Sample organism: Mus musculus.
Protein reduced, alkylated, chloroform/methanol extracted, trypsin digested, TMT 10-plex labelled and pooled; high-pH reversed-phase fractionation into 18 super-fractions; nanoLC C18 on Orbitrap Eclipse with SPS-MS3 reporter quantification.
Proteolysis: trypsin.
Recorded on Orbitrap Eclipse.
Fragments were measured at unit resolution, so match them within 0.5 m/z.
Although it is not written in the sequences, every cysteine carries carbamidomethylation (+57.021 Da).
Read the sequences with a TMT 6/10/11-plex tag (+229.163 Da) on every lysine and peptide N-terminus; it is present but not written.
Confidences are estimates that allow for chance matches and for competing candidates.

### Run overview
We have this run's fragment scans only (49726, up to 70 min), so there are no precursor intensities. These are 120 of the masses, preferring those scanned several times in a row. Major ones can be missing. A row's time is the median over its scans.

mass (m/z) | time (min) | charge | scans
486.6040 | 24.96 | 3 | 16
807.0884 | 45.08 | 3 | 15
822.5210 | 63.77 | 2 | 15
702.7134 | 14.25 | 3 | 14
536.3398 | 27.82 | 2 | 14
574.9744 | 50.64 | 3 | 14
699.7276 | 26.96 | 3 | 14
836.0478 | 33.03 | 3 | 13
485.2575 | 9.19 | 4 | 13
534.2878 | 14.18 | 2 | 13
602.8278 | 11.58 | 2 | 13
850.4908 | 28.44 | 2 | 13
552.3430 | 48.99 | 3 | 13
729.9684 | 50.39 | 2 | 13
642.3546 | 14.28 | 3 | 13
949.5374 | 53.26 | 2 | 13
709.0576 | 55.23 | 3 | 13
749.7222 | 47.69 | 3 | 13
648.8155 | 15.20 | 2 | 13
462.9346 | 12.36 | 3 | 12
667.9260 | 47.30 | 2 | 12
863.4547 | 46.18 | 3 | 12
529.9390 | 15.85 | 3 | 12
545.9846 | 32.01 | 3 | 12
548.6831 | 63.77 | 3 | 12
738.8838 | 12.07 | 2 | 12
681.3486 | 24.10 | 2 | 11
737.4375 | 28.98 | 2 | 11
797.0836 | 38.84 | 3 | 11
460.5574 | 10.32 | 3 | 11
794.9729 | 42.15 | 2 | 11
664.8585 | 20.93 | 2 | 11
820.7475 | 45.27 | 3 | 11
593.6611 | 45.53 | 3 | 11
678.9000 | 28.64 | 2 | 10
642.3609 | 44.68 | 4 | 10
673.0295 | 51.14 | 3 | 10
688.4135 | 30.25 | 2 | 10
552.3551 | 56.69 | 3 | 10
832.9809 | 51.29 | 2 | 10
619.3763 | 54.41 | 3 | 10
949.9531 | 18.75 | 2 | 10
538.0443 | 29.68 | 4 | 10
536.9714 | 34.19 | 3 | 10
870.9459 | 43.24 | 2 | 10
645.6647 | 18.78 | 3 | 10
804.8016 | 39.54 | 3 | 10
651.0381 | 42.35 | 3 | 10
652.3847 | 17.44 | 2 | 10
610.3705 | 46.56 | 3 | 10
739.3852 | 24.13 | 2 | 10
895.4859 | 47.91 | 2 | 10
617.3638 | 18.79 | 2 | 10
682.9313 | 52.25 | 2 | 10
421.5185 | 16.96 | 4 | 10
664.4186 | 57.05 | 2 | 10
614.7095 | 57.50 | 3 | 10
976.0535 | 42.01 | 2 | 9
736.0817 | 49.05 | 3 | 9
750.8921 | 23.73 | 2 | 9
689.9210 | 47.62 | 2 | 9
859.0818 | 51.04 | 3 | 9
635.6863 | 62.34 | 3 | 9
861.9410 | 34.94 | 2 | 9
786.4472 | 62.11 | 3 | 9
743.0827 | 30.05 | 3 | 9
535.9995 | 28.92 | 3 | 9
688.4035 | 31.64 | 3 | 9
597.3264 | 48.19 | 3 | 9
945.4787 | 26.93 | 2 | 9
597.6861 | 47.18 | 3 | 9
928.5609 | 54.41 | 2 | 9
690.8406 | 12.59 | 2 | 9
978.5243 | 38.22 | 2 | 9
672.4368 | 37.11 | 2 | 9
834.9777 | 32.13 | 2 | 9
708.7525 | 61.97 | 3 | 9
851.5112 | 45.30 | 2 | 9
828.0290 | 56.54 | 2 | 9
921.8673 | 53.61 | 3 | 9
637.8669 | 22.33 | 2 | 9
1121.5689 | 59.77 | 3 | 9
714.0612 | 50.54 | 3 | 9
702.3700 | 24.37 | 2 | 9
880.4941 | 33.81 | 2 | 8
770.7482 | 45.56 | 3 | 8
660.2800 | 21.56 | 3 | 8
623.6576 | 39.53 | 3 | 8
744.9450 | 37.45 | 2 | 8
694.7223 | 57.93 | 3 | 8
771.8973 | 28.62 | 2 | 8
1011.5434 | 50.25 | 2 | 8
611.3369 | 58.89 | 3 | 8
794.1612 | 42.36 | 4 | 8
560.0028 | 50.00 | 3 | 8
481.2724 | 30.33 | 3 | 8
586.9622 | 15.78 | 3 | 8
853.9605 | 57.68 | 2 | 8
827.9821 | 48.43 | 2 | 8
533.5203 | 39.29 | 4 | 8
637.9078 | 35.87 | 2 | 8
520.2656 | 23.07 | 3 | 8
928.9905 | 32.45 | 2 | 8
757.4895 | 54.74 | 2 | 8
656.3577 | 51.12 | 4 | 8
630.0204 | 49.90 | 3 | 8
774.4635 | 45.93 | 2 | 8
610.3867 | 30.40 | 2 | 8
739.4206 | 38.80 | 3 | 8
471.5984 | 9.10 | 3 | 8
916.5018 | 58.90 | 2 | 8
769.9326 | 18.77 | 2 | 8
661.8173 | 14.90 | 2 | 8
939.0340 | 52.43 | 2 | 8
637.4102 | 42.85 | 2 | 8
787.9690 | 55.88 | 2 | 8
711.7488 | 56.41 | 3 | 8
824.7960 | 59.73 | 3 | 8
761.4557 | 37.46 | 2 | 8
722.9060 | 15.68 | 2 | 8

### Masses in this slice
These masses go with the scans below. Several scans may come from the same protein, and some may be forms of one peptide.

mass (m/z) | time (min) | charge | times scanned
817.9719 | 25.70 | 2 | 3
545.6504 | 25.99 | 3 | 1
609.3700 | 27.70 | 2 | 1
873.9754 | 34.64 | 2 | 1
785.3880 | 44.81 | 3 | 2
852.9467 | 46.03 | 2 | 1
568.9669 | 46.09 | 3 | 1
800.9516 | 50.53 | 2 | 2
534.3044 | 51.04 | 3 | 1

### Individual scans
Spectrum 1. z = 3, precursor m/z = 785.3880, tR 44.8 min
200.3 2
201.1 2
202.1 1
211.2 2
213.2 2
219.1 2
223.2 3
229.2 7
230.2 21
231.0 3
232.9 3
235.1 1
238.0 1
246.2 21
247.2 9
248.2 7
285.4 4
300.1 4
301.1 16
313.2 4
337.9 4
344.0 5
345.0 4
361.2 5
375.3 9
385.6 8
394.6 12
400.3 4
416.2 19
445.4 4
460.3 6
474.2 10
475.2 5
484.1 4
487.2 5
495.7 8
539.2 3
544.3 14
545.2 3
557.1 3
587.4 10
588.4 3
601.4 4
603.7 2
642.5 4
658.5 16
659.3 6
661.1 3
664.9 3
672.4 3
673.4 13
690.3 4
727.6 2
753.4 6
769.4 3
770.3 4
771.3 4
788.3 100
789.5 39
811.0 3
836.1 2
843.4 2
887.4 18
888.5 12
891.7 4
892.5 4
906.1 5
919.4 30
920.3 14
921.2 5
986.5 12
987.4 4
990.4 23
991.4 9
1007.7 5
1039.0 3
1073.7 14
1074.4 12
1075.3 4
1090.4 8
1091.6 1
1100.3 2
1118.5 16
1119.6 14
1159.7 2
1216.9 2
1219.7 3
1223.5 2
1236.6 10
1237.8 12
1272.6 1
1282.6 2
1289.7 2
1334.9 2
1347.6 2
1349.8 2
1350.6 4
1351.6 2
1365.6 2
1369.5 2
Ion assignments: 246.2 [y2 +AR], 375.3 [y3 +E], 474.2 [y4 +V], 587.4 [y5 +I], 658.5 [y6 +A], 887.4 [y8 +TQ], 986.5 [y9 +V], 1073.7 [y10 +S], 1236.6 [y11 +Y], 906.1 [y16^2], 301.1 [b1 +A], 416.2 [b2 +D], 544.3 [b3 +Q], 673.4 [b4 +E], 788.3 [b5 +D], 394.6 [b5^2], 919.4 [b6 +M], 990.4 [b7 +A], 495.7 [b7^2], 1118.5 [b8 +Q], 769.4 [y7-NH3], 770.3 [b5-H2O], 771.3 [b5-NH3], 1090.4 [a8 or b18^2], 545.2 [b3 iso1], 588.4 [y5 iso1], 888.5 [y8 iso1], 920.3 [b6 iso1], 987.4 [y9 iso1], 991.4 [b7 iso1], 1119.6 [b8 iso1]
Likeliest peptide: ADQEDMAQYSVTQAIVEAR
ID confidence: 0.99
Source protein: Cadherin-related family member 5 (Cdhr5, Q8VHF2)

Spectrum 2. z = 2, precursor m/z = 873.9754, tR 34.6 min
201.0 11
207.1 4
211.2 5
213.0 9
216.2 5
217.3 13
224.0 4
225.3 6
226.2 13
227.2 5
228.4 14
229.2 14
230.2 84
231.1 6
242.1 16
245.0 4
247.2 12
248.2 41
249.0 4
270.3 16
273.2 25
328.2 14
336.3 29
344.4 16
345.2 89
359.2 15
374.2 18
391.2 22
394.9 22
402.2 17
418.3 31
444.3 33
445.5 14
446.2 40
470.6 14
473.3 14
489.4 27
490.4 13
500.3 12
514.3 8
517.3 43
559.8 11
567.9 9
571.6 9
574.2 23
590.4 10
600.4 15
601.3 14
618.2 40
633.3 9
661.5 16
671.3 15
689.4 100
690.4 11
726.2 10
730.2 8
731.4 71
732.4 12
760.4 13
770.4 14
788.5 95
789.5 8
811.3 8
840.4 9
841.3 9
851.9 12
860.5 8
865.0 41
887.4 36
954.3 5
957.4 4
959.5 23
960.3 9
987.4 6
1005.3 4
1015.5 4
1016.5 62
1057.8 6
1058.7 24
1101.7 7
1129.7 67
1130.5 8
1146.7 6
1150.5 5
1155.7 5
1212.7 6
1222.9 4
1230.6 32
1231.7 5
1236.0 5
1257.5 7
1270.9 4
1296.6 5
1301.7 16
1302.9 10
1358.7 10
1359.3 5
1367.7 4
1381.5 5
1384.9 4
Ion assignments: 391.2 [y3 +SER], 618.2 [y5 +QV], 731.4 [y6 +I], 860.5 [y7 +E], 959.5 [y8 +V], 1058.7 [y9 +V], 1129.7 [y10 +A], 1230.6 [y11 +T], 1301.7 [y12 +A], 345.2 [b1 +D], 446.2 [b2 +T], 517.3 [b3 +A], 689.4 [b5 +TA], 788.5 [b6 +V], 887.4 [b7 +V], 1016.5 [b8 +E], 1212.7 [y11-H2O], 1384.9 [y13-H2O], 600.4 [b4-H2O], 671.3 [b5-H2O], 770.4 [b6-H2O], 418.3 [a2], 590.4 [a4], 760.4 [a6], 1101.7 [a9], 865.0 [prec-H2O^2], 690.4 [b5 iso1], 732.4 [y6 iso1], 789.5 [b6 iso1], 1130.5 [y10 iso1], 1231.7 [y11 iso1], 1302.9 [y12 iso1]
Likeliest peptide: DTATAVVEIQVSER
ID confidence: 0.99
Source protein: Cadherin-related family member 5 (Cdhr5, Q8VHF2)

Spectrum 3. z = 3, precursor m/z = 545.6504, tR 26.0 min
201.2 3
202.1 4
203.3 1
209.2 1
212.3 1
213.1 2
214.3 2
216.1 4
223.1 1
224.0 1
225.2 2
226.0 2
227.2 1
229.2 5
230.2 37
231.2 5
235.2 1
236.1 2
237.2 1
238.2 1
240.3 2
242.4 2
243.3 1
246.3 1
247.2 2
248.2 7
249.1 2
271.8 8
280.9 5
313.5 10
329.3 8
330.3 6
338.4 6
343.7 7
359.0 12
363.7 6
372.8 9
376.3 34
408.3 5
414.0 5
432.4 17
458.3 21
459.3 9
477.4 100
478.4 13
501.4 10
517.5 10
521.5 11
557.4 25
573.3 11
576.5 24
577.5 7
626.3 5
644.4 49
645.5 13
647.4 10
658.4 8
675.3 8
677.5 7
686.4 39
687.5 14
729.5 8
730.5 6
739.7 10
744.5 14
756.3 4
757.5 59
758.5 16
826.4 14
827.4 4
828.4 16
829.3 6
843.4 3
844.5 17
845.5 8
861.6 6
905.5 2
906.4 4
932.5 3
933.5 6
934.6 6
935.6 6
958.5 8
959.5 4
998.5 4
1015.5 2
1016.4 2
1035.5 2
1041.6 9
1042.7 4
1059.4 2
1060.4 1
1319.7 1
Ion assignments: 376.3 [y1 +K], 477.4 [y2 +T], 576.5 [y3 +V], 677.5 [y4 +T], 329.3 [b1 +V], 458.3 [b2 +E], 557.4 [b3 +V], 686.4 [b4 +E], 757.5 [b5 +A], 844.5 [b6 +S], 958.5 [b7 +N], 861.6 [y6-NH3], 826.4 [b6-H2O], 414.0 [b6-H2O^2], 1041.6 [b8-H2O], 521.5 [b8-H2O^2], 478.4 [y2 iso1], 577.5 [y3 iso1], 687.5 [b4 iso1], 758.5 [b5 iso1], 827.4 [b6-H2O iso1], 845.5 [b6 iso1], 959.5 [b7 iso1], 1042.7 [b8-H2O iso1]
Likeliest peptide: VEVEASNTVTK
ID confidence: 0.99
Source protein: Cadherin-related family member 5 (Cdhr5, Q8VHF2)

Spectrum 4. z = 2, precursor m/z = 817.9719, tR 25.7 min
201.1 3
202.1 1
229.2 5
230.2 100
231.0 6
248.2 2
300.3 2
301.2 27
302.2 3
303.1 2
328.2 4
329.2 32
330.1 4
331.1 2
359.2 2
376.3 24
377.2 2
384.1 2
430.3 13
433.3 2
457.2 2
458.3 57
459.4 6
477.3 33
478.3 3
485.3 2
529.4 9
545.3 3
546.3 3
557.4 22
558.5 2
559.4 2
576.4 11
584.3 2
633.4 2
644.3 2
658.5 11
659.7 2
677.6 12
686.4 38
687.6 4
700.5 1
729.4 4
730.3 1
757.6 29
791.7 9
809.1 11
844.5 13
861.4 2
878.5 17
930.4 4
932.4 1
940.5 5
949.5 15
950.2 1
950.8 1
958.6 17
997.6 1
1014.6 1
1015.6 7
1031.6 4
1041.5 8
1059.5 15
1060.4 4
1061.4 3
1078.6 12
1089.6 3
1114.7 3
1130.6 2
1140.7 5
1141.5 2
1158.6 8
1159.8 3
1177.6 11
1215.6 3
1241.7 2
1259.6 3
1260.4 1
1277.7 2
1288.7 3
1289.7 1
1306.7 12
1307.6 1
Same neutral mass as scan 3, in a different charge state and at about the same time. Shared peaks include scan 3's b4, b5, b6, b7, y1, y2, y3 and y4.
Ion assignments: 376.3 [y1 +K], 477.3 [y2 +T], 576.4 [y3 +V], 677.6 [y4 +T], 791.7 [y5 +N], 878.5 [y6 +S], 949.5 [y7 +A], 1078.6 [y8 +E], 1177.6 [y9 +V], 1306.7 [y10 +E], 329.2 [b1 +V], 458.3 [b2 +E], 557.4 [b3 +V], 686.4 [b4 +E], 757.6 [b5 +A], 844.5 [b6 +S], 958.6 [b7 +N], 1059.5 [b8 +T], 1158.6 [b9 +V], 1259.6 [b10 +T], 359.2 [y1-NH3], 1288.7 [y10-H2O], 940.5 [b7-H2O], 1041.5 [b8-H2O], 1140.7 [b9-H2O], 1241.7 [b10-H2O], 301.2 [a1], 430.3 [a2], 529.4 [a3], 658.5 [a4], 1031.6 [a8], 1130.6 [a9], 809.1 [prec-H2O^2], 377.2 [y1 iso1], 478.3 [y2 iso1], 558.5 [b3 iso1], 687.6 [b4 iso1], 1060.4 [b8 iso1], 1307.6 [y10 iso1]
Likeliest peptide: VEVEASNTVTK
ID confidence: 0.99
Source protein: Cadherin-related family member 5 (Cdhr5, Q8VHF2)

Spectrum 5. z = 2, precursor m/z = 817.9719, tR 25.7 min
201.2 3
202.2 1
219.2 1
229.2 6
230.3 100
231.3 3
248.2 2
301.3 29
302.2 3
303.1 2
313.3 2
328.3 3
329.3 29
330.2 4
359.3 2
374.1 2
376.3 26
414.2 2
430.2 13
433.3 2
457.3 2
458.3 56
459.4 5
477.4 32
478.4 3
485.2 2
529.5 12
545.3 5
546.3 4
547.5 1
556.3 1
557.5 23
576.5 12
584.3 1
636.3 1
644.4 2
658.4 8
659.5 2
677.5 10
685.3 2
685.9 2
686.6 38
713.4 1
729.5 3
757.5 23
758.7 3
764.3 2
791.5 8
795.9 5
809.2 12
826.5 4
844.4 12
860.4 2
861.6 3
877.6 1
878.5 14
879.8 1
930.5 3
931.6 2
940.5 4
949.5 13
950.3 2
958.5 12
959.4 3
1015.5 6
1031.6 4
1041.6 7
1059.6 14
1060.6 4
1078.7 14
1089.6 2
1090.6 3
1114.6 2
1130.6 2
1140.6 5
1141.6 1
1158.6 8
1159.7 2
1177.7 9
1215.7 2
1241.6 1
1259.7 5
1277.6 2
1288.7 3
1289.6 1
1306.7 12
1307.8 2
The same precursor as scan 4 and at about the same time. Shared peaks include scan 4's y3, y4, y5, y6, y7, y8, y9 and y10.
Ion assignments: 376.3 [y1 +K], 477.4 [y2 +T], 576.5 [y3 +V], 677.5 [y4 +T], 791.5 [y5 +N], 878.5 [y6 +S], 949.5 [y7 +A], 1078.7 [y8 +E], 1177.7 [y9 +V], 1306.7 [y10 +E], 329.3 [b1 +V], 458.3 [b2 +E], 557.5 [b3 +V], 686.6 [b4 +E], 757.5 [b5 +A], 844.4 [b6 +S], 958.5 [b7 +N], 1059.6 [b8 +T], 1158.6 [b9 +V], 1259.7 [b10 +T], 860.4 [y6-H2O], 861.6 [y6-NH3], 1288.7 [y10-H2O], 826.5 [b6-H2O], 940.5 [b7-H2O], 1041.6 [b8-H2O], 1140.6 [b9-H2O], 301.3 [a1], 430.2 [a2], 529.5 [a3], 658.4 [a4], 729.5 [a5], 1031.6 [a8], 1130.6 [a9], 809.2 [prec-H2O^2], 478.4 [y2 iso1], 758.7 [b5 iso1], 959.4 [b7 iso1], 1307.8 [y10 iso1]
Likeliest peptide: VEVEASNTVTK
ID confidence: 0.99
Source protein: Cadherin-related family member 5 (Cdhr5, Q8VHF2)

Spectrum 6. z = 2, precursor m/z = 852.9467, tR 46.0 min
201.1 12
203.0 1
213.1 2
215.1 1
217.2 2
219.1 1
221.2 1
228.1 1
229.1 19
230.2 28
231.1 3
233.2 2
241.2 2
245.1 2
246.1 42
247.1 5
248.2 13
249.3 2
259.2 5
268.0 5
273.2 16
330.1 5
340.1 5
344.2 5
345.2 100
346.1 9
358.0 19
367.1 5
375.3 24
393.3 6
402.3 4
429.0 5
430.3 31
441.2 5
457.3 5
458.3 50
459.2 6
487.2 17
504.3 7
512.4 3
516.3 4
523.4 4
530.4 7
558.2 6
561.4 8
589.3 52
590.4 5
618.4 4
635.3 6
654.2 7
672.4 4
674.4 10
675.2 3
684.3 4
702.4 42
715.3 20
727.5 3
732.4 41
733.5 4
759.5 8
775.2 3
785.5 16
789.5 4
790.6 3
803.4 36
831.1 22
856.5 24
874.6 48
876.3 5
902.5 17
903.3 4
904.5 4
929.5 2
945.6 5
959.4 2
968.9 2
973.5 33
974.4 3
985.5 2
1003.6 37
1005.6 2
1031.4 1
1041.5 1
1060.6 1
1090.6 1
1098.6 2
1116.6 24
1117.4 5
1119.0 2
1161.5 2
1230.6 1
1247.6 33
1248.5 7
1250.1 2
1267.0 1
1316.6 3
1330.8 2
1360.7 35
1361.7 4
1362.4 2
Ion assignments: 246.1 [y2 +AR], 375.3 [y3 +E], 504.3 [y4 +E], 635.3 [y5 +M], 732.4 [y6 +P], 902.5 [y8 +AV], 1003.6 [y9 +T], 1116.6 [y10 +L], 1247.6 [y11 +M], 1360.7 [y12 +I], 345.2 [b1 +D], 458.3 [b2 +I], 589.3 [b3 +M], 702.4 [b4 +L], 803.4 [b5 +T], 874.6 [b6 +A], 973.5 [b7 +V], 1330.8 [b10 +PME], 229.1 [y2-NH3], 487.2 [y4-NH3], 715.3 [y6-NH3], 985.5 [y9-H2O], 1098.6 [y10-H2O], 785.5 [b5-H2O], 856.5 [b6-H2O], 430.3 [a2], 561.4 [a3], 674.4 [a4], 459.2 [b2 iso1], 590.4 [b3 iso1], 733.5 [y6 iso1], 903.3 [y8 iso1], 974.4 [b7 iso1], 1117.4 [y10 iso1], 1248.5 [y11 iso1], 1361.7 [y12 iso1]
Likeliest peptide: DIMLTAVPMEEAR
ID confidence: 0.99
Source protein: Cadherin-related family member 5 (Cdhr5, Q8VHF2)

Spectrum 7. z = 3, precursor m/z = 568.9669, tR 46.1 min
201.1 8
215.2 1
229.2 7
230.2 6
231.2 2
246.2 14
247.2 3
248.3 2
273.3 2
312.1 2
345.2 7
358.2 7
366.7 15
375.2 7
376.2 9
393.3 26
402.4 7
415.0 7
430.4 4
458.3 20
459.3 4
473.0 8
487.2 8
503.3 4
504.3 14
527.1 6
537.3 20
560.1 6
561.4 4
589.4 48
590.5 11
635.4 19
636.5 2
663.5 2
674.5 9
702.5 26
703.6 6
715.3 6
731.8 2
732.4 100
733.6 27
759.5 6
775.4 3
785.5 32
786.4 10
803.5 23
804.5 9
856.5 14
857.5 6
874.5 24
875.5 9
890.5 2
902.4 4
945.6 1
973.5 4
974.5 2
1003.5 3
The same neutral mass as scan 6, at another charge and at about the same time. The peaks in common include that scan's b7, y2, y3, y4, y5, y6, y8 and y9.
Ion assignments: 246.2 [y2 +AR], 375.2 [y3 +E], 504.3 [y4 +E], 635.4 [y5 +M], 732.4 [y6 +P], 366.7 [y6^2], 902.4 [y8 +AV], 1003.5 [y9 +T], 345.2 [b1 +D], 458.3 [b2 +I], 589.4 [b3 +M], 702.5 [b4 +L], 803.5 [b5 +T], 874.5 [b6 +A], 973.5 [b7 +V], 229.2 [y2-NH3], 715.3 [y6-NH3], 785.5 [b5-H2O], 856.5 [b6-H2O], 430.4 [a2], 561.4 [a3], 674.5 [a4], 459.3 [b2 iso1], 590.5 [b3 iso1], 636.5 [y5 iso1], 703.6 [b4 iso1], 733.6 [y6 iso1], 786.4 [b5-H2O iso1], 804.5 [b5 iso1], 857.5 [b6-H2O iso1], 875.5 [b6 iso1], 974.5 [b7 iso1]
Likeliest peptide: DIMLTAVPMEEAR
ID confidence: 0.99
Source protein: Cadherin-related family member 5 (Cdhr5, Q8VHF2)

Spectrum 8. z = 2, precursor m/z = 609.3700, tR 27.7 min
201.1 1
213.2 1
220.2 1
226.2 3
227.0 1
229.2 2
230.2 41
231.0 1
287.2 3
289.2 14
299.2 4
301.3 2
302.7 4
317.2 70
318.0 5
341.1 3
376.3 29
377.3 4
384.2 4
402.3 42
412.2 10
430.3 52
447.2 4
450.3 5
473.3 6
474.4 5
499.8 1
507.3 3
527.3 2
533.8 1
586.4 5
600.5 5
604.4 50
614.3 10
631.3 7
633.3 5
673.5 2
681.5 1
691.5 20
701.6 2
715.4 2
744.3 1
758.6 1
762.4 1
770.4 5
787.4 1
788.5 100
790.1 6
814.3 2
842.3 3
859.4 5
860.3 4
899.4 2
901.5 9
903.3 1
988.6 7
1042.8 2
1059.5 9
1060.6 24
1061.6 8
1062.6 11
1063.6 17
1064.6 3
Ion assignments: 376.3 [y1 +K], 507.3 [y2 +M], 604.4 [y3 +P], 691.5 [y4 +S], 788.5 [y5 +P], 901.5 [y6 +I], 317.2 [b1 +S], 430.3 [b2 +I], 527.3 [b3 +P], 614.3 [b4 +S], 770.4 [y5-H2O], 412.2 [b2-H2O], 289.2 [a1], 402.3 [a2], 600.5 [prec-H2O^2], 377.3 [y1 iso1]
Likeliest peptide: SIPSPMK
ID confidence: 0.99
Source protein: Cadherin-related family member 5 (Cdhr5, Q8VHF2)

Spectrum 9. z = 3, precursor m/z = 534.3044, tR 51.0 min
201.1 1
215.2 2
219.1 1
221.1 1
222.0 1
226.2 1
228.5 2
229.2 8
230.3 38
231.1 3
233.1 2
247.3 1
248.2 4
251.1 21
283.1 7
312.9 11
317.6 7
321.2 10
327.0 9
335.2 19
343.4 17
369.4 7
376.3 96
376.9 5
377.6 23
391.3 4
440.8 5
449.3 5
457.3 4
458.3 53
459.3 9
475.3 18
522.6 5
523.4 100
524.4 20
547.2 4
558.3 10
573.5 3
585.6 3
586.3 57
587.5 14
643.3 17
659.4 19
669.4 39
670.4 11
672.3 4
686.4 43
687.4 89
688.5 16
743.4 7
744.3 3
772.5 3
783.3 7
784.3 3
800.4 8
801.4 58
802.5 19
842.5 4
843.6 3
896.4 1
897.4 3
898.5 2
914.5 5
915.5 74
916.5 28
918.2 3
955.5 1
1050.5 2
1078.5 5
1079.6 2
Ion assignments: 376.3 [y1 +K], 523.4 [y2 +F], 686.4 [y3 +Y], 801.4 [y4 +D], 914.5 [y5 +L], 343.4 [b1 +L], 586.3 [b3 +DQ], 687.4 [b4 +T], 800.4 [b5 +L], 915.5 [b6 +D], 1078.5 [b7 +Y], 335.2 [b4-H2O^2], 558.3 [a3], 659.4 [a4], 458.3 [b2 or b6^2], 669.4 [y3-NH3 or b4-H2O], 524.4 [y2 iso1], 587.5 [b3 iso1], 688.5 [b4 iso1], 802.5 [y4 iso1], 916.5 [b6 iso1], 1079.6 [b7 iso1]
Likeliest peptide: LDQTLDYFK
ID confidence: 0.99
Source protein: Cadherin-related family member 5 (Cdhr5, Q8VHF2)

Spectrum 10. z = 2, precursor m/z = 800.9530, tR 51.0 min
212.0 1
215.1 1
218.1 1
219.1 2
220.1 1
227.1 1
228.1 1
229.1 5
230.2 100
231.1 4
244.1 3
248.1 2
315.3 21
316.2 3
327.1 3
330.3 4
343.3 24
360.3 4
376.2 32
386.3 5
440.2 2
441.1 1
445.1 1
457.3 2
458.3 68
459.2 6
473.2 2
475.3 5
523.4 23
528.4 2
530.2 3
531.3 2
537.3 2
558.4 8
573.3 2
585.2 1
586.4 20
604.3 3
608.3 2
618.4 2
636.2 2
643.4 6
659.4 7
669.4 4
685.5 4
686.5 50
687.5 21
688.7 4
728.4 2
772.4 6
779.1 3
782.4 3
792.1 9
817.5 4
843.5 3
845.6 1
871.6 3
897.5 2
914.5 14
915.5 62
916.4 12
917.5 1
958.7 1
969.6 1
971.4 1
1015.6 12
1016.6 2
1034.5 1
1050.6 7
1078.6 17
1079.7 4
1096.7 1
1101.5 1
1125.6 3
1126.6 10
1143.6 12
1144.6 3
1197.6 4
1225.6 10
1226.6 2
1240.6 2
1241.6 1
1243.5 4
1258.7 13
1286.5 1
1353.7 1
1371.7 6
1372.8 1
Same neutral mass as scan 9, in a different charge state and at about the same time. Recurring here: scan 9's b3, b4, b6, b7, y1, y2, y3 and y5.
Ion assignments: 376.2 [y1 +K], 523.4 [y2 +F], 686.5 [y3 +Y], 914.5 [y5 +LD], 1015.6 [y6 +T], 1143.6 [y7 +Q], 1258.7 [y8 +D], 343.3 [b1 +L], 458.3 [b2 +D], 586.4 [b3 +Q], 687.5 [b4 +T], 915.5 [b6 +LD], 1078.6 [b7 +Y], 1225.6 [b8 +F], 1125.6 [y7-H2O], 1126.6 [y7-NH3], 440.2 [b2-H2O], 782.4 [b5-H2O], 315.3 [a1], 558.4 [a3], 659.4 [a4], 1050.6 [a7], 792.1 [prec-H2O^2], 459.2 [b2 iso1], 916.4 [b6 iso1], 1016.6 [y6 iso1], 1079.7 [b7 iso1], 1144.6 [y7 iso1], 1226.6 [b8 iso1]
Likeliest peptide: LDQTLDYFK
ID confidence: 0.99
Source protein: Cadherin-related family member 5 (Cdhr5, Q8VHF2)

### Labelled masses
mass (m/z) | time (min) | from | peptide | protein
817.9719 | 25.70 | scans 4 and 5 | VEVEASNTVTK | Cdhr5
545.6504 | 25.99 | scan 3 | VEVEASNTVTK | Cdhr5
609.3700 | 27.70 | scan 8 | SIPSPMK | Cdhr5
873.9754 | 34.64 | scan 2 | DTATAVVEIQVSER | Cdhr5
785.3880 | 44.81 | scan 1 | ADQEDMAQYSVTQAIVEAR | Cdhr5
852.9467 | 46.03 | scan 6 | DIMLTAVPMEEAR | Cdhr5
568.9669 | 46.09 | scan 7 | DIMLTAVPMEEAR | Cdhr5
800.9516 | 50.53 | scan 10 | LDQTLDYFK | Cdhr5
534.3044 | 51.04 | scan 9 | LDQTLDYFK | Cdhr5

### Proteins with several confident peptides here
- Scans 1, 2, 3, 4, 5, 6, 7, 8, 9 and 10: 6 peptides of Cadherin-related family member 5 (Cdhr5, Q8VHF2). These scans cover residues 190-198, 317-323, 330-348, 417-429 and 433-457 of its 831 residues.